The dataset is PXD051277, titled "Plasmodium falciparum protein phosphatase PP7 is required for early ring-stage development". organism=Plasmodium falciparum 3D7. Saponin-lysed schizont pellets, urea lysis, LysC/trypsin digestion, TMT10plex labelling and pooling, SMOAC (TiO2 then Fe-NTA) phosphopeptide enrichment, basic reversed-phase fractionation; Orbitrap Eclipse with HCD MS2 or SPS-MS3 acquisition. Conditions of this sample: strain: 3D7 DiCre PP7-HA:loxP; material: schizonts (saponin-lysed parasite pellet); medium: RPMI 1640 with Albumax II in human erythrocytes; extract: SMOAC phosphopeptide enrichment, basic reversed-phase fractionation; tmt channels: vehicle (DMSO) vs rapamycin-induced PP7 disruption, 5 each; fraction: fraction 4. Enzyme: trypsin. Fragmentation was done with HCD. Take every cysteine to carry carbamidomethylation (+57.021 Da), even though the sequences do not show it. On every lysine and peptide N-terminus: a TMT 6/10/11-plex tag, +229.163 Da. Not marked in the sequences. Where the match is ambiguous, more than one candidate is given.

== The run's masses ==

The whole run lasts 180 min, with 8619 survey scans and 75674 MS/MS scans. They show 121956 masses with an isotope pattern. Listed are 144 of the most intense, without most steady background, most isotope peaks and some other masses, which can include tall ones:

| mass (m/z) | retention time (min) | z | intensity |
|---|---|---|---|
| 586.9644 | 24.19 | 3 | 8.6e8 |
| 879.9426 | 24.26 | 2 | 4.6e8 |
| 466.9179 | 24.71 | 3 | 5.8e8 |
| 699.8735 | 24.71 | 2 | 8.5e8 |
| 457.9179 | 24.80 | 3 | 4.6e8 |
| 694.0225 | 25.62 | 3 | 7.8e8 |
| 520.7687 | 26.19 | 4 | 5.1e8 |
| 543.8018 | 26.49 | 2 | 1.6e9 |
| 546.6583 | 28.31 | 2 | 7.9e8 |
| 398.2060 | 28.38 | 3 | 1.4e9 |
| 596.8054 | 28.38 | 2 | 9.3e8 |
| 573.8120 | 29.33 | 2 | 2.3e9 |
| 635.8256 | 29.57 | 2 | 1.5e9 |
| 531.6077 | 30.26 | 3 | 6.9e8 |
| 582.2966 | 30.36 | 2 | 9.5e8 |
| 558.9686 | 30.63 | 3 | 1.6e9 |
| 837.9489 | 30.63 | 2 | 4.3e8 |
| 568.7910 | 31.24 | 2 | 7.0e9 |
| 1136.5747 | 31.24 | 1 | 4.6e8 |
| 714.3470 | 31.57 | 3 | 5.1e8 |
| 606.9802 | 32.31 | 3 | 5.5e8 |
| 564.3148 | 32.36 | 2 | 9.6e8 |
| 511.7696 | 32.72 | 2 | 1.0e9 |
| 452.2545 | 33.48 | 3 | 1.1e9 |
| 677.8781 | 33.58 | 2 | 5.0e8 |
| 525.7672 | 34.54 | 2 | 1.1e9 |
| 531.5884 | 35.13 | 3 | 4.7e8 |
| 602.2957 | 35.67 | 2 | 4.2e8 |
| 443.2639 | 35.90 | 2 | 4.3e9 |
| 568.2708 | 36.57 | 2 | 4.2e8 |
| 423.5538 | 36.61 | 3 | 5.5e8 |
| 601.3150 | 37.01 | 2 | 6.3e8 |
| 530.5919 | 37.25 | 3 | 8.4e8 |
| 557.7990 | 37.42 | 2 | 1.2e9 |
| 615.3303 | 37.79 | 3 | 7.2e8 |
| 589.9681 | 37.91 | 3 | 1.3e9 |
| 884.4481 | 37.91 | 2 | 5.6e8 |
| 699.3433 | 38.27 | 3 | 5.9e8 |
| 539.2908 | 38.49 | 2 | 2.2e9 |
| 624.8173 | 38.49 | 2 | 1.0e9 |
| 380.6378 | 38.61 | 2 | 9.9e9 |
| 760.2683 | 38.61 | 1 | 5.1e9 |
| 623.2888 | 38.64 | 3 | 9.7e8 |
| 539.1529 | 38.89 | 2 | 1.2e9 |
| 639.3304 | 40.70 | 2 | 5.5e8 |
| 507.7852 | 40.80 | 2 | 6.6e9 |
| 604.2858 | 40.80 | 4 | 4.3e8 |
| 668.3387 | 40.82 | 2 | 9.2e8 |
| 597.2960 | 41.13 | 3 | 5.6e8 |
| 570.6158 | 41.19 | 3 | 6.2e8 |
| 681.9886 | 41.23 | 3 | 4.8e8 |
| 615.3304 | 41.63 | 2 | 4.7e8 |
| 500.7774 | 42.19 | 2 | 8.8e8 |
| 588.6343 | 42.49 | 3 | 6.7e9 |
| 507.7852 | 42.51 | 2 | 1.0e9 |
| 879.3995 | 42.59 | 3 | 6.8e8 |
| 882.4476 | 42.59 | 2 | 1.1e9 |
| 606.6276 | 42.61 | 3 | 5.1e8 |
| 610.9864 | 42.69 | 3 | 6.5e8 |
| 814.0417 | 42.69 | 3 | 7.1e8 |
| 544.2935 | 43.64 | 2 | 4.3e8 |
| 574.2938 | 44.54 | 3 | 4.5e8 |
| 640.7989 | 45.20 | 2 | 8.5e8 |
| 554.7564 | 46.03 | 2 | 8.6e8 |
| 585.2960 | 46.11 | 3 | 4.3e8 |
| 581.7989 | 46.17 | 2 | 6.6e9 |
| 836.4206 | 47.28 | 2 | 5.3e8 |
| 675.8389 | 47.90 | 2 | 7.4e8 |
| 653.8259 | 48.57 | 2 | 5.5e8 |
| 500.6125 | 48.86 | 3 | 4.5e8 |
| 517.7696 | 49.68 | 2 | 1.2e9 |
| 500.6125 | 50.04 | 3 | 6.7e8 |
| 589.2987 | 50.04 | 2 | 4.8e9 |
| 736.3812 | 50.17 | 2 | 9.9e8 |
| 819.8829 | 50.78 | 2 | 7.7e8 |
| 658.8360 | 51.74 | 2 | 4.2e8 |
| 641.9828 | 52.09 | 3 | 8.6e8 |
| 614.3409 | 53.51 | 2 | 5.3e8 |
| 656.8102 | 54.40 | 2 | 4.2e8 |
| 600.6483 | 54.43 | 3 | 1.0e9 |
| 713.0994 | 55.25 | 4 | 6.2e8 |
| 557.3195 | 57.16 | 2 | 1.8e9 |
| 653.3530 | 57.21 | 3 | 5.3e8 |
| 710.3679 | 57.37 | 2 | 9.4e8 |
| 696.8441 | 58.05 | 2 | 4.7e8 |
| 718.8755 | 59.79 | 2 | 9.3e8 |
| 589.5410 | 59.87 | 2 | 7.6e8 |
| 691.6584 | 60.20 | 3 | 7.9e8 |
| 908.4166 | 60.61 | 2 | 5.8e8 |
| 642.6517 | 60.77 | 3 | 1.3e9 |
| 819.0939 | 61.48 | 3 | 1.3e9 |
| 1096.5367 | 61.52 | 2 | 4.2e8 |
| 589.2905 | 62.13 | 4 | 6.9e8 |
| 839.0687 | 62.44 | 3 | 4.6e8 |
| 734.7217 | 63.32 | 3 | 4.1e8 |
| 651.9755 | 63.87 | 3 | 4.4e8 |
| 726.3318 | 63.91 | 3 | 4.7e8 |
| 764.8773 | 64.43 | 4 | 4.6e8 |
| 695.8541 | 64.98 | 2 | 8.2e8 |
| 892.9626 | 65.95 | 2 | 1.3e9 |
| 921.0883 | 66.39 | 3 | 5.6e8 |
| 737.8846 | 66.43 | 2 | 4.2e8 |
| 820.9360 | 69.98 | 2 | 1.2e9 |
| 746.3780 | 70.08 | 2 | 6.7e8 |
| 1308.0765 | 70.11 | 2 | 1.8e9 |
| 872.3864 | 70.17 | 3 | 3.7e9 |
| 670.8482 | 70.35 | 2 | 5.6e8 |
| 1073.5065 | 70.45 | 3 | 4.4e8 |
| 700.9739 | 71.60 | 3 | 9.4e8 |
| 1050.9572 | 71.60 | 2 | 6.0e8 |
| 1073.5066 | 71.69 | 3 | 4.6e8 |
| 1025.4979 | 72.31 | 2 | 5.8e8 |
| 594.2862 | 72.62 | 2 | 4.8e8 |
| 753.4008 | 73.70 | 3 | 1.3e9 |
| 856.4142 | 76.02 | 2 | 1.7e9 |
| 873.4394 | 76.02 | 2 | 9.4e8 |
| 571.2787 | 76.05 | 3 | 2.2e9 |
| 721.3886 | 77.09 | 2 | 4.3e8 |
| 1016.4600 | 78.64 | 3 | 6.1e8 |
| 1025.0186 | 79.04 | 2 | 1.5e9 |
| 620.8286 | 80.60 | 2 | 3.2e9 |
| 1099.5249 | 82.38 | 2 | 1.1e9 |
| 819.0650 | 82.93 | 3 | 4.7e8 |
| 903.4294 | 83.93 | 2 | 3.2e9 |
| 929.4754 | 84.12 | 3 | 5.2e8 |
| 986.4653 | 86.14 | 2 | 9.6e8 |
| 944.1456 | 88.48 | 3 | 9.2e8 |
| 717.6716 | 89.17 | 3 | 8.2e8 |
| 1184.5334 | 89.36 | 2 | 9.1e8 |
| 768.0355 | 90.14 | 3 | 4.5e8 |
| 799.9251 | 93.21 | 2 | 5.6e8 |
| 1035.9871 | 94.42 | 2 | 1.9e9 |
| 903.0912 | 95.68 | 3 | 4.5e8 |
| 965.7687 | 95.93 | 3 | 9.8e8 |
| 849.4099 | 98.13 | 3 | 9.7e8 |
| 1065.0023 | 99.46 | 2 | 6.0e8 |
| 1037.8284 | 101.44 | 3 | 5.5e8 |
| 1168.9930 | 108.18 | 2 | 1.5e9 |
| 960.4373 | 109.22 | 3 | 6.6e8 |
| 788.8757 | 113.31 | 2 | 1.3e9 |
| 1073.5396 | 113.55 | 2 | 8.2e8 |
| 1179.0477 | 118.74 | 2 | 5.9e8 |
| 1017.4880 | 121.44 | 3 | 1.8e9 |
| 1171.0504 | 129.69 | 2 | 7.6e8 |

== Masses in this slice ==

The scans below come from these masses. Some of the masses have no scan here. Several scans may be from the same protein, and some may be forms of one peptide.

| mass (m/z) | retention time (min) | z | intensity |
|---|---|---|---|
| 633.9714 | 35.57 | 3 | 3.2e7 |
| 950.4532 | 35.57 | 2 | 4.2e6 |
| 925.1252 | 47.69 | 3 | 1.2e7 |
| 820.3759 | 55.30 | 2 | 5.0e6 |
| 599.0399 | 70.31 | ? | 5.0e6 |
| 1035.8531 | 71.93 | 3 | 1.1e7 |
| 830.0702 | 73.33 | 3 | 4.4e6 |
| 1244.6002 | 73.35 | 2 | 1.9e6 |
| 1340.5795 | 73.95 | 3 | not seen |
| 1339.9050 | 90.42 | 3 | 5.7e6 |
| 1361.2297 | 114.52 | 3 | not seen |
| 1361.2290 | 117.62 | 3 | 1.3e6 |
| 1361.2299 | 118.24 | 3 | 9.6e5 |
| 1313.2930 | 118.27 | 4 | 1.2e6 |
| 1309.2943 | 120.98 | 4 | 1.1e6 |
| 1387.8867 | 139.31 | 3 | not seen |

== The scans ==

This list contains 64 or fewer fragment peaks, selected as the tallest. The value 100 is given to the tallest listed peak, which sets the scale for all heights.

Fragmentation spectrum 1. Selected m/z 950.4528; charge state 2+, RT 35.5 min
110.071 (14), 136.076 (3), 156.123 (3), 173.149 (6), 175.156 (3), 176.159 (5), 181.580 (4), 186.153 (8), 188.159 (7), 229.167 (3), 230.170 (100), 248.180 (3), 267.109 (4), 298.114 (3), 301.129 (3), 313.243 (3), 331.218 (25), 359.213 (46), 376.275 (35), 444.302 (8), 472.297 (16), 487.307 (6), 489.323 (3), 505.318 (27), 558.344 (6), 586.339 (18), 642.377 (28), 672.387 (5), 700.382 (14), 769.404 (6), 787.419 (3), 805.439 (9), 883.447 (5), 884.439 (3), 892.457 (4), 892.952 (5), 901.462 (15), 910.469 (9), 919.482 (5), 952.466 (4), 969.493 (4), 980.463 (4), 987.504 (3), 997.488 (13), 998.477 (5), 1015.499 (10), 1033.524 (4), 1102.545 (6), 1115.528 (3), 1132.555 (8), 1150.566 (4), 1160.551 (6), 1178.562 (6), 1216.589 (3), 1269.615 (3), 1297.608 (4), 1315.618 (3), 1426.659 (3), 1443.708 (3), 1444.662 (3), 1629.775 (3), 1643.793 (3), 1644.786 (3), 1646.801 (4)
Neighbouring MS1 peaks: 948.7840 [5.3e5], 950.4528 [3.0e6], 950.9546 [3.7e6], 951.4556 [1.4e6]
Interpretation: ELNNS(ph)NNYHEK
Chance of being right: 99%
Not ruled out: none in contention
From: Oocyst rupture protein 1, putative (PF3D7_1146600, Q8IHQ2)
Fragment matches: 110.071 is imm H | 136.076 is imm Y | 230.170 is tag ion | 267.109 is int HE | 301.129 is int YH | 331.218 is a1 | 359.213 is b1 | 376.275 is y1 | 444.302 is a2 | 472.297 is b2 | 487.307 is y2-H2O | 505.318 is y2 | 558.344 is a3 | 586.339 is b3 | 642.377 is y3 | 672.387 is a4 | 700.382 is b4 | 769.404 is b5-H3PO4 | 805.439 is y4 | 883.447 is b6-H3PO4 | 901.462 is parent-H3PO4++ | 919.482 is y5 | 997.488 is b7-H3PO4 | 1033.524 is y6 | 1102.545 is y7-H3PO4 | 1160.551 is b8-H3PO4 | 1216.589 is y8-H3PO4 | 1297.608 is b9-H3PO4 | 1426.659 is b10-H3PO4 | 1443.708 is y10-H3PO4

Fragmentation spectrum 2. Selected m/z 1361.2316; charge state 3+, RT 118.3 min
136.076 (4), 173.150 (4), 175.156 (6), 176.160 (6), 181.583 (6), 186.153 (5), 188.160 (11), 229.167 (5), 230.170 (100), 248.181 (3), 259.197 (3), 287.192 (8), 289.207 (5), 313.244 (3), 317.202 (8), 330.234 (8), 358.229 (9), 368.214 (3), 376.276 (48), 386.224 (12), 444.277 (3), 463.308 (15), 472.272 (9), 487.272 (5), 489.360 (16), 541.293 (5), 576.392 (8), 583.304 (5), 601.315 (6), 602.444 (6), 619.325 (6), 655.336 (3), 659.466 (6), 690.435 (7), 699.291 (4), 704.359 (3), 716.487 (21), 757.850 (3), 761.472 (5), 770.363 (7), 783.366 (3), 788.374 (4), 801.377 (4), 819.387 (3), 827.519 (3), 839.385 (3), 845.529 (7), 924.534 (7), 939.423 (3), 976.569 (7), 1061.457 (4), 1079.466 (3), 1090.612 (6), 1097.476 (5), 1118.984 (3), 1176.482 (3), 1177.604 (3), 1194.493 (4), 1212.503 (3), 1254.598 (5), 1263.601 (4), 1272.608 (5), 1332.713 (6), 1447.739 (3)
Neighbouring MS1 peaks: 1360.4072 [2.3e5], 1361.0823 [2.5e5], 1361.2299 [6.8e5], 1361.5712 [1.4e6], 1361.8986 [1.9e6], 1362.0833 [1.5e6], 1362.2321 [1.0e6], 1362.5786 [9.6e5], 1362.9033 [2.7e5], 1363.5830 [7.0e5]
Interpretation: not identified

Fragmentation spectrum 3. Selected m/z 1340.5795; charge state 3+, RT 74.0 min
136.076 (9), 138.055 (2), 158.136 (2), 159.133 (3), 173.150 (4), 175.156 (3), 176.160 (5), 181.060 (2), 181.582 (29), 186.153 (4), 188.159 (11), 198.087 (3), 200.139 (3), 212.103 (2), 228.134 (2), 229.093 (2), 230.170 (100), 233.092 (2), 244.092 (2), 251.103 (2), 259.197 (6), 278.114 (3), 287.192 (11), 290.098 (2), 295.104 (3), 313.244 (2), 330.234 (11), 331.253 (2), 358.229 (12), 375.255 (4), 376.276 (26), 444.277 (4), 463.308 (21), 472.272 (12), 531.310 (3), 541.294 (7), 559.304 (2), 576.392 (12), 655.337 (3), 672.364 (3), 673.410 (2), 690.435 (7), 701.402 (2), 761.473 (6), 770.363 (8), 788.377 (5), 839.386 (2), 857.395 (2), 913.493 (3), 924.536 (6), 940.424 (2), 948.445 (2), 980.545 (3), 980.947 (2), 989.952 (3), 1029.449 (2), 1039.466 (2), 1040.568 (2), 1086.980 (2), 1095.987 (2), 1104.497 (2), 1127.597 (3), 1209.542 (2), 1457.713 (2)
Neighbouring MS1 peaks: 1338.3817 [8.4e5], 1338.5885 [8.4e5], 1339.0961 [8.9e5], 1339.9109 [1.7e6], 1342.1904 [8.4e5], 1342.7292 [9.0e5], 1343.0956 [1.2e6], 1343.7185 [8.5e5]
Interpretation: GANSNDS(ph)QRNYNFSEM(ox)NNINES(ph)SDYANLSK at M+2
Chance of being right: 15%
Not ruled out: GANSNDS(ph)QRNYNFSEM(ox)NNINESS(ph)DYANLSK at M+2, probability 15%; GANSNDSQRNYNFSEM(ox)NNINES(ph)S(ph)DYANLSK at M+2, probability 10%; GANSNDSQRNY(ph)NFSEM(ox)NNINESS(ph)DYANLSK at M+2, probability 10%
Too few site-determining ions to place the modification firmly.
From: Oocyst rupture protein 1, putative (PF3D7_1146600, Q8IHQ2), if the peptide is right
Fragment matches (best match): 136.076 is imm Y | 200.139 is int NI-CO | 228.134 is int NI | 229.093 is int NN | 230.170 is tag ion | 244.092 is int NE | 259.197 is a1 | 278.114 is int NY | 287.192 is b1 | 330.234 is a2 | 358.229 is b2 | 376.276 is y1 | 444.277 is a3 | 463.308 is y2 | 472.272 is b3 | 531.310 is a4 | 541.294 is b4-H2O | 559.304 is b4 | 576.392 is y3 | 655.337 is b5-H2O | 673.410 is y4-NH3 | 690.435 is y4 | 761.473 is y5 | 770.363 is b6-H2O | 788.377 is b6 | 857.395 is b7-H3PO4 | 924.536 is y6

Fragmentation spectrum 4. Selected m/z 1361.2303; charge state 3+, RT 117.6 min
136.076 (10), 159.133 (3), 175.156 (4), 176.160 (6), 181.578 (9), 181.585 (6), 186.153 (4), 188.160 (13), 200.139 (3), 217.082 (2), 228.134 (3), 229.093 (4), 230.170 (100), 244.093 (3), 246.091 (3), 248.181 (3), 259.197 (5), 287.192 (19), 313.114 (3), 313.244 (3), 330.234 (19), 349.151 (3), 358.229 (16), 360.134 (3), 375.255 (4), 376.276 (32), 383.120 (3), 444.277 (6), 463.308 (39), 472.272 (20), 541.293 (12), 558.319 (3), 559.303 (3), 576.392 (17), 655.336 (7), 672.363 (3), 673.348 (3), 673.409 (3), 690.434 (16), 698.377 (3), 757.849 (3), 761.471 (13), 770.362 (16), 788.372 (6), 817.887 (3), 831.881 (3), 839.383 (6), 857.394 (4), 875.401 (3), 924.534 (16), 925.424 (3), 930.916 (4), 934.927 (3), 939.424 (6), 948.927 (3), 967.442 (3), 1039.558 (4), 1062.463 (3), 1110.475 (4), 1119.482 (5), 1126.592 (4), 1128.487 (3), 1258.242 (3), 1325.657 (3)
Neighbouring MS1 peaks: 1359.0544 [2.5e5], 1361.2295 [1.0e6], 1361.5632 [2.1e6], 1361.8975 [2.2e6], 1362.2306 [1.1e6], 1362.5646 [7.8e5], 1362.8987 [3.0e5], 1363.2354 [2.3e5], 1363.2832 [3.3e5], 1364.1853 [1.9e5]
Interpretation: GANSNDSQRNY(ph)NFS(ph)EMNNINES(ph)SDYANLSK
Chance of being right: 40%
Not ruled out: GANSNDS(ph)QRNY(ph)NFSEMNNINES(ph)SDYANLSK, probability 15%; GANSNDS(ph)QRNYNFS(ph)EMNNINES(ph)SDYANLSK, probability 10%; GANSNDS(ph)QRNY(ph)NFS(ph)EMNNINESSDYANLSK, probability 10%
Too few site-determining ions to place the modification firmly.
From: Oocyst rupture protein 1, putative (PF3D7_1146600, Q8IHQ2), if the peptide is right
Fragment matches (best match): 136.076 is imm Y | 200.139 is int NI-CO | 228.134 is int NI | 229.093 is int NN | 230.170 is tag ion | 244.093 is int NE | 246.091 is int MN | 259.197 is a1 | 287.192 is b1 | 330.234 is a2 | 349.151 is int YAN | 358.229 is b2 | 360.134 is int MNN | 376.276 is y1 | 444.277 is a3 | 463.308 is y2 | 472.272 is b3 | 541.293 is b4-H2O | 559.303 is b4 | 576.392 is y3 | 655.336 is b5-H2O | 673.348 is b5 | 673.409 is y4-NH3 | 690.434 is y4 | 761.471 is y5 | 770.362 is b6-H2O | 788.372 is b6 | 857.394 is b7-H2O | 875.401 is b7 | 924.534 is y6 | 930.916 is y14-NH3++ | 939.424 is y14++ | 1039.558 is y7 | 1126.592 is y8

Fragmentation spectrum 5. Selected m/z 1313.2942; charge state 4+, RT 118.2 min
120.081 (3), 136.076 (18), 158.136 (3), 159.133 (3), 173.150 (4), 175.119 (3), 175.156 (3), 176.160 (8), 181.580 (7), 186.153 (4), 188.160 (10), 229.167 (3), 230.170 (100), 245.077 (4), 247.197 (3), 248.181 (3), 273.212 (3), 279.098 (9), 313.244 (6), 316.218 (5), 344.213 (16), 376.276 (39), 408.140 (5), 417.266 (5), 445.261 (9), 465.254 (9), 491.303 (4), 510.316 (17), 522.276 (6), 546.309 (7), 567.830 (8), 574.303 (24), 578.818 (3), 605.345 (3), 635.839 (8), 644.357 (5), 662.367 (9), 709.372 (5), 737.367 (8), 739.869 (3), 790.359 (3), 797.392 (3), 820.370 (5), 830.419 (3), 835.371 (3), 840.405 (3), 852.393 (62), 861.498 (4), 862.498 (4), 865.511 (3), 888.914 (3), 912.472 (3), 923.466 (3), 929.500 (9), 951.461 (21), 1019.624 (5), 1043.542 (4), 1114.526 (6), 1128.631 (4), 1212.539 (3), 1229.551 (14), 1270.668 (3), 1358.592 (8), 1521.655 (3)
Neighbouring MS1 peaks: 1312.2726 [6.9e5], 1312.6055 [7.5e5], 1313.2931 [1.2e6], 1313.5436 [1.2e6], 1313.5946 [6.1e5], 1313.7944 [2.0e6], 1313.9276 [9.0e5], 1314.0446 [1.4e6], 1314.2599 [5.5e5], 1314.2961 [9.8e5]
Interpretation: NTEYDVYDEYVNLGDQKNDDM(ox)S(ph)DDS(ph)NS(ph)CDDKGNDK
Chance of being right: 55%
Not ruled out: NTEYDVYDEY(ph)VNLGDQKNDDM(ox)S(ph)DDSNS(ph)CDDKGNDK, probability 25%
Too few site-determining ions to place the modification firmly.
From: Oocyst rupture protein 1, putative (PF3D7_1146600, Q8IHQ2), if the peptide is right
Fragment matches (best match): 136.076 is imm Y | 230.170 is tag ion | 245.077 is int DE | 279.098 is int YD | 316.218 is a1 | 344.213 is b1 | 376.276 is y1 | 408.140 is int EYD | 417.266 is a2 | 445.261 is b2 | 491.303 is y2 | 510.316 is y5++ | 546.309 is a3 | 567.830 is y6++ | 574.303 is b3 | 605.345 is y3 | 644.357 is y4-H2O | 662.367 is y4 | 709.372 is a4 | 737.367 is b4 | 739.869 is y9-H3PO4++ | 835.371 is b5-NH3 | 852.393 is b5 | 923.466 is a6 | 951.461 is b6 | 1019.624 is y5 | 1114.526 is b7 | 1229.551 is b8 | 1358.592 is b9 | 1521.655 is b10

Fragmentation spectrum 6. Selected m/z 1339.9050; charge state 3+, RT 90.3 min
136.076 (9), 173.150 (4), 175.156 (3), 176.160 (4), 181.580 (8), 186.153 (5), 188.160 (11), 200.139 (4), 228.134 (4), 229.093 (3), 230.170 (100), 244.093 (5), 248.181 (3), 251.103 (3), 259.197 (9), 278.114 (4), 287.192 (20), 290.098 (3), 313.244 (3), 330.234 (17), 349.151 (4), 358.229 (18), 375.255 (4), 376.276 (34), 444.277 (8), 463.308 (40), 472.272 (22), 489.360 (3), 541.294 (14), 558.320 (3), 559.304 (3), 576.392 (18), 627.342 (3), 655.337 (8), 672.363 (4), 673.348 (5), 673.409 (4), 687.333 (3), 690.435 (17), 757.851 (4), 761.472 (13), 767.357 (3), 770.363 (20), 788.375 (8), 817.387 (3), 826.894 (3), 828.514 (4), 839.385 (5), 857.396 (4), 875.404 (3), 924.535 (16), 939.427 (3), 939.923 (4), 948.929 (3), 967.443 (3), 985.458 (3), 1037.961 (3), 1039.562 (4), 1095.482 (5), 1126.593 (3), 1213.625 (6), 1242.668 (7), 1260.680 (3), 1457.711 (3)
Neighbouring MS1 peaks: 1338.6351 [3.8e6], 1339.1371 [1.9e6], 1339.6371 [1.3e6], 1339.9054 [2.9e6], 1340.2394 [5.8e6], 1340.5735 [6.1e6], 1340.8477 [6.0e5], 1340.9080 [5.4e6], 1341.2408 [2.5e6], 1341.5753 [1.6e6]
Interpretation: GANSNDSQRNY(ph)NFS(ph)EM(ox)NNINESSDYANLSK
Chance of being right: 65%
Not ruled out: GANSNDS(ph)QRNYNFS(ph)EM(ox)NNINESSDYANLSK, probability 10%; GANSNDS(ph)QRNY(ph)NFSEM(ox)NNINESSDYANLSK, probability 10%; GANSNDSQRNY(ph)NFSEM(ox)NNINES(ph)SDYANLSK, probability 5%
Too few site-determining ions to place the modification firmly.
From: Oocyst rupture protein 1, putative (PF3D7_1146600, Q8IHQ2)
Fragment matches (best match): 136.076 is imm Y | 200.139 is int NI-CO | 228.134 is int NI | 229.093 is int NN | 230.170 is tag ion | 244.093 is int NE | 259.197 is a1 | 287.192 is b1 | 290.098 is int SSD | 330.234 is a2 | 349.151 is int YAN | 358.229 is b2 | 376.276 is y1 | 444.277 is a3 | 463.308 is y2 | 472.272 is b3 | 541.294 is b4-H2O | 559.304 is b4 | 576.392 is y3 | 655.337 is b5-H2O | 673.348 is b5 | 673.409 is y4-NH3 | 690.435 is y4 | 761.472 is y5 | 770.363 is b6-H2O | 788.375 is b6 | 857.396 is b7-H2O | 875.404 is b7 | 924.535 is y6 | 985.458 is b8-H2O | 1039.562 is y7 | 1126.593 is y8 | 1213.625 is y9

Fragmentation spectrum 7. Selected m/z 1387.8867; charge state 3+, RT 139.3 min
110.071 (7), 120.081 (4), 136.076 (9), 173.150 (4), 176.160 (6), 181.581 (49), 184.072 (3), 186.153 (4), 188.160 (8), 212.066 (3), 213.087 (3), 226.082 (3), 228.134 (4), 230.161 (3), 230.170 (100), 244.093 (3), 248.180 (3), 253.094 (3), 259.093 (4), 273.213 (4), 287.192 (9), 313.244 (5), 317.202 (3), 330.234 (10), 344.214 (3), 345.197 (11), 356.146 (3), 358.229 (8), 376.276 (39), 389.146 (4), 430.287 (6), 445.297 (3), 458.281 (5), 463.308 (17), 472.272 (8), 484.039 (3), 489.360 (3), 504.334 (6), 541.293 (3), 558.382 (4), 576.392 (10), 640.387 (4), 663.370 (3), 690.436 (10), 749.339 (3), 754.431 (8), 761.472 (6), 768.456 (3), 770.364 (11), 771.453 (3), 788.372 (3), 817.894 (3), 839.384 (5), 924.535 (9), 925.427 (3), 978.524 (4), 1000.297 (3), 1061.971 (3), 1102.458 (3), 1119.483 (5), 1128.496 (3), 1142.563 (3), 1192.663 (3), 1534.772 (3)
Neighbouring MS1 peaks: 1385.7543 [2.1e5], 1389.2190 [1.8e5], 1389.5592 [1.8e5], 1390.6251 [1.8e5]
Interpretation: GANSNDS(ph)QRNY(ph)NFSEMNNINES(ph)S(ph)DYANLSK
Chance of being right: 10%
Not ruled out: GANSNDS(ph)QRNY(ph)NFS(ph)EMNNINESS(ph)DYANLSK, probability 10%; GANSNDS(ph)QRNY(ph)NFS(ph)EMNNINES(ph)SDYANLSK, probability 10%; GANS(ph)NDSQRNY(ph)NFSEMNNINES(ph)S(ph)DYANLSK, probability 5%
Too few site-determining ions to place the modification firmly.
From: Oocyst rupture protein 1, putative (PF3D7_1146600, Q8IHQ2), if the peptide is right
Fragment matches (best match): 120.081 is imm F | 136.076 is imm Y | 230.170 is tag ion | 287.192 is b1 | 330.234 is a2 | 358.229 is b2 | 376.276 is y1 | 445.297 is y2-H2O | 463.308 is y2 | 472.272 is b3 | 541.293 is b4-H2O | 558.382 is y3-H2O | 576.392 is y3 | 690.436 is y4 | 761.472 is y5 | 770.364 is b6-H2O | 788.372 is b6 | 924.535 is y6

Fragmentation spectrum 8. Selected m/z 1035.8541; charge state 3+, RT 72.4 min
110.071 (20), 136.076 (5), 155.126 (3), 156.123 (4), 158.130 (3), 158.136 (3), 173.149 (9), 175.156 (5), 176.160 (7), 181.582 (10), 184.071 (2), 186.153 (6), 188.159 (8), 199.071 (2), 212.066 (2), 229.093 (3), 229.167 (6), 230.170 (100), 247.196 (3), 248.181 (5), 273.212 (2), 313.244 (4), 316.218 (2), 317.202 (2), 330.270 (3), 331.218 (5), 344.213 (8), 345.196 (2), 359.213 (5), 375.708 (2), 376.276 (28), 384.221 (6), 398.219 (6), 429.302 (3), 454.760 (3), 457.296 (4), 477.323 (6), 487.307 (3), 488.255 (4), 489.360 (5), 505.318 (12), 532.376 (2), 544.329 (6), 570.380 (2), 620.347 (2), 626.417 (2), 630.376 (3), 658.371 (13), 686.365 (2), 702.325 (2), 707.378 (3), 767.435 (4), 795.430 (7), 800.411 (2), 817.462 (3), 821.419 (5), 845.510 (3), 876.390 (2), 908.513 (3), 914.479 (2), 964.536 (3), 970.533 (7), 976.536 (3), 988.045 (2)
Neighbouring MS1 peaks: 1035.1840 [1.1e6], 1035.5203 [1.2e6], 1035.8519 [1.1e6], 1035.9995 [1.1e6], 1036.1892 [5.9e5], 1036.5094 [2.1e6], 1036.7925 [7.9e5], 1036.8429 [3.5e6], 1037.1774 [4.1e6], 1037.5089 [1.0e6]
Interpretation: EEKYS(ph)KES(ph)INNINSDEK at M+2
Chance of being right: 40%
Not ruled out: EEKY(ph)SKES(ph)INNINSDEK at M+2, probability 30%; EEKY(ph)S(ph)KESINNINSDEK at M+2, probability 20%
Too few site-determining ions to place the modification firmly.
From: Oocyst rupture protein 1, putative (PF3D7_1146600, Q8IHQ2)
Fragment matches (best match): 136.076 is imm Y | 230.170 is tag ion | 331.218 is a1 | 359.213 is b1 | 376.276 is y1 | 487.307 is y2-H2O | 488.255 is b2 | 505.318 is y2 | 620.347 is y3 | 707.378 is y4 | 821.419 is y5 | 845.510 is b3

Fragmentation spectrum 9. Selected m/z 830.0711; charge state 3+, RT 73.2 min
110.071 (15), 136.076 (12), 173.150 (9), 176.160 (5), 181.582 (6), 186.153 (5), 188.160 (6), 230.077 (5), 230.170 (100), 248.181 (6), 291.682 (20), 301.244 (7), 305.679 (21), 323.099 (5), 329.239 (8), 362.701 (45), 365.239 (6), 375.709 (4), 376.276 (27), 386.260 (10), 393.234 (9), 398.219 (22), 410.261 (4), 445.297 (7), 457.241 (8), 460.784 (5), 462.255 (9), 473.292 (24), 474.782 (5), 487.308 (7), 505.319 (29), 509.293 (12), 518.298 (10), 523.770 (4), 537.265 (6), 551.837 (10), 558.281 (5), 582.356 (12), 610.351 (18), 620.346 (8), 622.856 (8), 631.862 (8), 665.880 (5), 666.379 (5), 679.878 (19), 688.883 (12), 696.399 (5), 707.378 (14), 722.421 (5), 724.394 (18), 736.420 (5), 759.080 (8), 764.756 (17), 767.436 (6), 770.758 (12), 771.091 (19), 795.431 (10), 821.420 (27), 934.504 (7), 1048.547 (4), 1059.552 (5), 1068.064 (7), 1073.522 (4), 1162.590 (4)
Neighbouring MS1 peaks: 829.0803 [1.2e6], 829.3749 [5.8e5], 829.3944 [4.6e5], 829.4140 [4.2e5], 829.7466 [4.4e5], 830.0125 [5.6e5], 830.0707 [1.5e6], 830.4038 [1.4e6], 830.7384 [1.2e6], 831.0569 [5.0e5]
Interpretation: YS(ph)KES(ph)INNINSDEK
Chance of being right: 99%
Not ruled out: none in contention
From: Oocyst rupture protein 1, putative (PF3D7_1146600, Q8IHQ2)
Fragment matches: 136.076 is imm Y | 230.170 is tag ion | 365.239 is a1 | 376.276 is y1 | 393.234 is b1 | 410.261 is b3-H3PO4++ | 462.255 is b2-H3PO4 | 474.782 is b4-H3PO4++ | 487.308 is y2-H2O | 505.319 is y2 | 523.770 is b4++ | 558.281 is b5-H3PO4++ | 620.346 is y3 | 707.378 is y4 | 821.420 is y5 | 934.504 is y6 | 1048.547 is y7 | 1162.590 is y8

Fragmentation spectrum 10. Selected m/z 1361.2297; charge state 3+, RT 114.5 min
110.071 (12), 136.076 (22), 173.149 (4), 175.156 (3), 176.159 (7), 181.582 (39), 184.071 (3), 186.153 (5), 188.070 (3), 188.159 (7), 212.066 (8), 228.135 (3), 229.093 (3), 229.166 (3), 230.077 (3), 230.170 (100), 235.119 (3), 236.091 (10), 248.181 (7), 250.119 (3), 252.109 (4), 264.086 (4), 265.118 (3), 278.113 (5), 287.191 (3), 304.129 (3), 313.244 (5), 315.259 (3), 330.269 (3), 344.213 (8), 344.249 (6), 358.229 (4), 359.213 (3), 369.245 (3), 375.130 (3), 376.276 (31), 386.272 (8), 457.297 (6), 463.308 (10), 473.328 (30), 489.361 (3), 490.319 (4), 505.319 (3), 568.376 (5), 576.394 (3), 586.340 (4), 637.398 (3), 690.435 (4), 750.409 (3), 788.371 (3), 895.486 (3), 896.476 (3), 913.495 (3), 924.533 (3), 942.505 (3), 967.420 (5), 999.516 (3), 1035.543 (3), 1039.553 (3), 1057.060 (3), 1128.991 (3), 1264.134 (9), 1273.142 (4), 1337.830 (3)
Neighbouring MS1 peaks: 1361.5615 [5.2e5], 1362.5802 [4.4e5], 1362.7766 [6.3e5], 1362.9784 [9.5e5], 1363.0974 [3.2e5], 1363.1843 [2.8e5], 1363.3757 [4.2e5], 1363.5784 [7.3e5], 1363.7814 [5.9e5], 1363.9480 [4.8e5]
Interpretation: GANSNDSQRNY(ph)NFSEMNNINES(ph)S(ph)DYANLSK
Chance of being right: 15%
Not ruled out: GANSNDS(ph)QRNY(ph)NFSEMNNINESS(ph)DYANLSK, probability 10%; GANSNDS(ph)QRNY(ph)NFSEMNNINES(ph)SDYANLSK, probability 10%; GANSNDSQRNYNFS(ph)EMNNINES(ph)S(ph)DYANLSK, probability 10%
Too few site-determining ions to place the modification firmly.
From: Oocyst rupture protein 1, putative (PF3D7_1146600, Q8IHQ2), if the peptide is right
Fragment matches (best match): 136.076 is imm Y | 230.170 is tag ion | 287.191 is b1 | 358.229 is b2 | 376.276 is y1 | 463.308 is y2 | 576.394 is y3 | 690.435 is y4 | 788.371 is b6 | 924.533 is y6 | 1039.553 is y7

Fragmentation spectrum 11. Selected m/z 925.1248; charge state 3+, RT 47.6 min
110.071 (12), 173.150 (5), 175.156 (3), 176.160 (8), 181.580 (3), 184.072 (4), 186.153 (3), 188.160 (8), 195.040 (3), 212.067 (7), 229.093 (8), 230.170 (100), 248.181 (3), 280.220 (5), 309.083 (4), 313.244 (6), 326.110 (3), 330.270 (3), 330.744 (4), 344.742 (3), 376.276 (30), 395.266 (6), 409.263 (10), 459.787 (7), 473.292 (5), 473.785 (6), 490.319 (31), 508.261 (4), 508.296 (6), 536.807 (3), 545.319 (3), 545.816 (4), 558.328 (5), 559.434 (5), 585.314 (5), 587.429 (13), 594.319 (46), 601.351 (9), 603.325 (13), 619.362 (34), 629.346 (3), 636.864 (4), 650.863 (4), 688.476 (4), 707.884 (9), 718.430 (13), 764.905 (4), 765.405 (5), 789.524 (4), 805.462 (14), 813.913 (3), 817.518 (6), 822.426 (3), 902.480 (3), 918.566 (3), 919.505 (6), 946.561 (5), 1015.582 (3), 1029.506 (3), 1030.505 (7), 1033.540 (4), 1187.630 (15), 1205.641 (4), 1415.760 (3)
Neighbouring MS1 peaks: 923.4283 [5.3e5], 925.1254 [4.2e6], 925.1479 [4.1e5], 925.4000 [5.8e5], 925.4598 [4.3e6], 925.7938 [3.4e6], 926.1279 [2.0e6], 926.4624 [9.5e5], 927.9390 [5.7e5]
Interpretation: KTEES(ph)GDLNNNNNSVENK
Chance of being right: 99%
Not ruled out: none in contention
From: Oocyst rupture protein 1, putative (PF3D7_1146600, Q8IHQ2)
Fragment matches: 229.093 is int NN | 230.170 is tag ion | 344.742 is b2++ | 376.276 is y1 | 409.263 is b3++ | 473.292 is y2-NH3 | 473.785 is b4++ | 490.319 is y2 | 508.296 is b5-H3PO4++ | 536.807 is b6-H3PO4++ | 559.434 is a1 | 587.429 is b1 | 594.319 is b7-H3PO4++ | 601.351 is y3-H2O | 619.362 is y3 | 650.863 is b8-H3PO4++ | 688.476 is b2 | 707.884 is b9-H3PO4++ | 718.430 is y4 | 764.905 is b10-H3PO4++ | 765.405 is b10-H3PO4++ isotope | 789.524 is a3 | 805.462 is y5 | 817.518 is b3 | 902.480 is y6-NH3 | 918.566 is a4 | 919.505 is y6 | 946.561 is b4 | 1015.582 is b5-H3PO4 | 1033.540 is y7 | 1187.630 is b7-H3PO4

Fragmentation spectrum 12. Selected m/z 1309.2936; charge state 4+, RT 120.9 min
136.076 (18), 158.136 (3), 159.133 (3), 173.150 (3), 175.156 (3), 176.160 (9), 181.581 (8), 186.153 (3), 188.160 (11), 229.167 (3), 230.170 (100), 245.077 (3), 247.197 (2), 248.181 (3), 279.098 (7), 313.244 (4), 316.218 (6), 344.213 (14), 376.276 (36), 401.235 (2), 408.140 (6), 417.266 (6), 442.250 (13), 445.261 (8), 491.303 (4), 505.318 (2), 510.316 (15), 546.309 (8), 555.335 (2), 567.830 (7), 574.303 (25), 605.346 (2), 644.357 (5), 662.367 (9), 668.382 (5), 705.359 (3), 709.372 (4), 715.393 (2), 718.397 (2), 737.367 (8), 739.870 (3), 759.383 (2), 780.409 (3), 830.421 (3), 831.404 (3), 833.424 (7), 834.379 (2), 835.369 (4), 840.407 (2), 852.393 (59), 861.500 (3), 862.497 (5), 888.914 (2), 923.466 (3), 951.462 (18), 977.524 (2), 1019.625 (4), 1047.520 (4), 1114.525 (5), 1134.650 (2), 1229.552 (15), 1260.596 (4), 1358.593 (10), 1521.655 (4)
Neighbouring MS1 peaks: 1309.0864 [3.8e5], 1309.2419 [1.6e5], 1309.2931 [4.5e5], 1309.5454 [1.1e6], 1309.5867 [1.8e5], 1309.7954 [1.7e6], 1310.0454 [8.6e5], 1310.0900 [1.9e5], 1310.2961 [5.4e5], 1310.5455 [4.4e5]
Interpretation: NTEYDVYDEYVNLGDQKNDDMS(ph)DDS(ph)NS(ph)CDDKGNDK
Chance of being right: 55%
Not ruled out: NTEYDVYDEY(ph)VNLGDQKNDDMS(ph)DDSNS(ph)CDDKGNDK, probability 25%
Too few site-determining ions to place the modification firmly.
From: Oocyst rupture protein 1, putative (PF3D7_1146600, Q8IHQ2), if the peptide is right
Fragment matches (best match): 136.076 is imm Y | 230.170 is tag ion | 245.077 is int DE | 279.098 is int YD | 316.218 is a1 | 344.213 is b1 | 376.276 is y1 | 408.140 is int EYD | 417.266 is a2 | 445.261 is b2 | 491.303 is y2 | 510.316 is y5++ | 546.309 is a3 | 567.830 is y6++ | 574.303 is b3 | 605.346 is y3 | 644.357 is y4-H2O | 662.367 is y4 | 705.359 is y8++ | 709.372 is a4 | 715.393 is int DQKN | 737.367 is b4 | 739.870 is y9-H3PO4++ | 834.379 is b5-H2O | 835.369 is b5-NH3 | 852.393 is b5 | 923.466 is a6 | 951.462 is b6 | 1019.625 is y5 | 1114.525 is b7 | 1134.650 is y6 | 1229.552 is b8 | 1358.593 is b9 | 1521.655 is b10

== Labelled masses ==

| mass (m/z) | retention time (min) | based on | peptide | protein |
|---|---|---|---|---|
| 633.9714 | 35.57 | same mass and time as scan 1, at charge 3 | ELNNS(ph)NNYHEK | Oocyst rupture protein 1, putative (Q8IHQ2) |
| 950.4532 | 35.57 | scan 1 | ELNNS(ph)NNYHEK | Oocyst rupture protein 1, putative (Q8IHQ2) |
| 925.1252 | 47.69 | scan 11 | KTEES(ph)GDLNNNNNSVENK | Oocyst rupture protein 1, putative (Q8IHQ2) |
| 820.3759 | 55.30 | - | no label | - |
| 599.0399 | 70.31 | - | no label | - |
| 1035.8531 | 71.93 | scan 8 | EEKYS(ph)KES(ph)INNINSDEK at M+2 (site uncertain) | Oocyst rupture protein 1, putative (Q8IHQ2) |
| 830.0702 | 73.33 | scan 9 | YS(ph)KES(ph)INNINSDEK | Oocyst rupture protein 1, putative (Q8IHQ2) |
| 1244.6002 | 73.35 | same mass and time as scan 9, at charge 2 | YS(ph)KES(ph)INNINSDEK | Oocyst rupture protein 1, putative (Q8IHQ2) |
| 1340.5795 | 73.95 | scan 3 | GANSNDS(ph)QRNYNFSEM(ox)NNINES(ph)SDYANLSK at M+2 (only a guess) | Oocyst rupture protein 1, putative (Q8IHQ2), if the peptide is right |
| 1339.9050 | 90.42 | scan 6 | GANSNDSQRNY(ph)NFS(ph)EM(ox)NNINESSDYANLSK (site uncertain) | Oocyst rupture protein 1, putative (Q8IHQ2) |
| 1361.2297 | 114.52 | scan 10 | GANSNDSQRNY(ph)NFSEMNNINES(ph)S(ph)DYANLSK (only a guess) | Oocyst rupture protein 1, putative (Q8IHQ2), if the peptide is right |
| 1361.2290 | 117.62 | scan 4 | GANSNDSQRNY(ph)NFS(ph)EMNNINES(ph)SDYANLSK (only a guess) | Oocyst rupture protein 1, putative (Q8IHQ2), if the peptide is right |
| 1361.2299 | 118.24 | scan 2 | no label | - |
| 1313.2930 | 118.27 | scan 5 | NTEYDVYDEYVNLGDQKNDDM(ox)S(ph)DDS(ph)NS(ph)CDDKGNDK (uncertain) | Oocyst rupture protein 1, putative (Q8IHQ2), if the peptide is right |
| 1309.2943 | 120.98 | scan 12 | NTEYDVYDEYVNLGDQKNDDMS(ph)DDS(ph)NS(ph)CDDKGNDK (uncertain) | Oocyst rupture protein 1, putative (Q8IHQ2), if the peptide is right |
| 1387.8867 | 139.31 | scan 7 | GANSNDS(ph)QRNY(ph)NFSEMNNINES(ph)S(ph)DYANLSK (only a guess) | Oocyst rupture protein 1, putative (Q8IHQ2), if the peptide is right |

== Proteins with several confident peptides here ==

- Scans 1, 6, 8, 9 and 11: 5 peptides of Oocyst rupture protein 1, putative (PF3D7_1146600, Q8IHQ2). These scans cover residues 527-543, 1048-1077, 1221-1231 and 1238-1255 of its 1301 residues. Scans 3, 4, 5, 7, 10 and 12 may belong here too.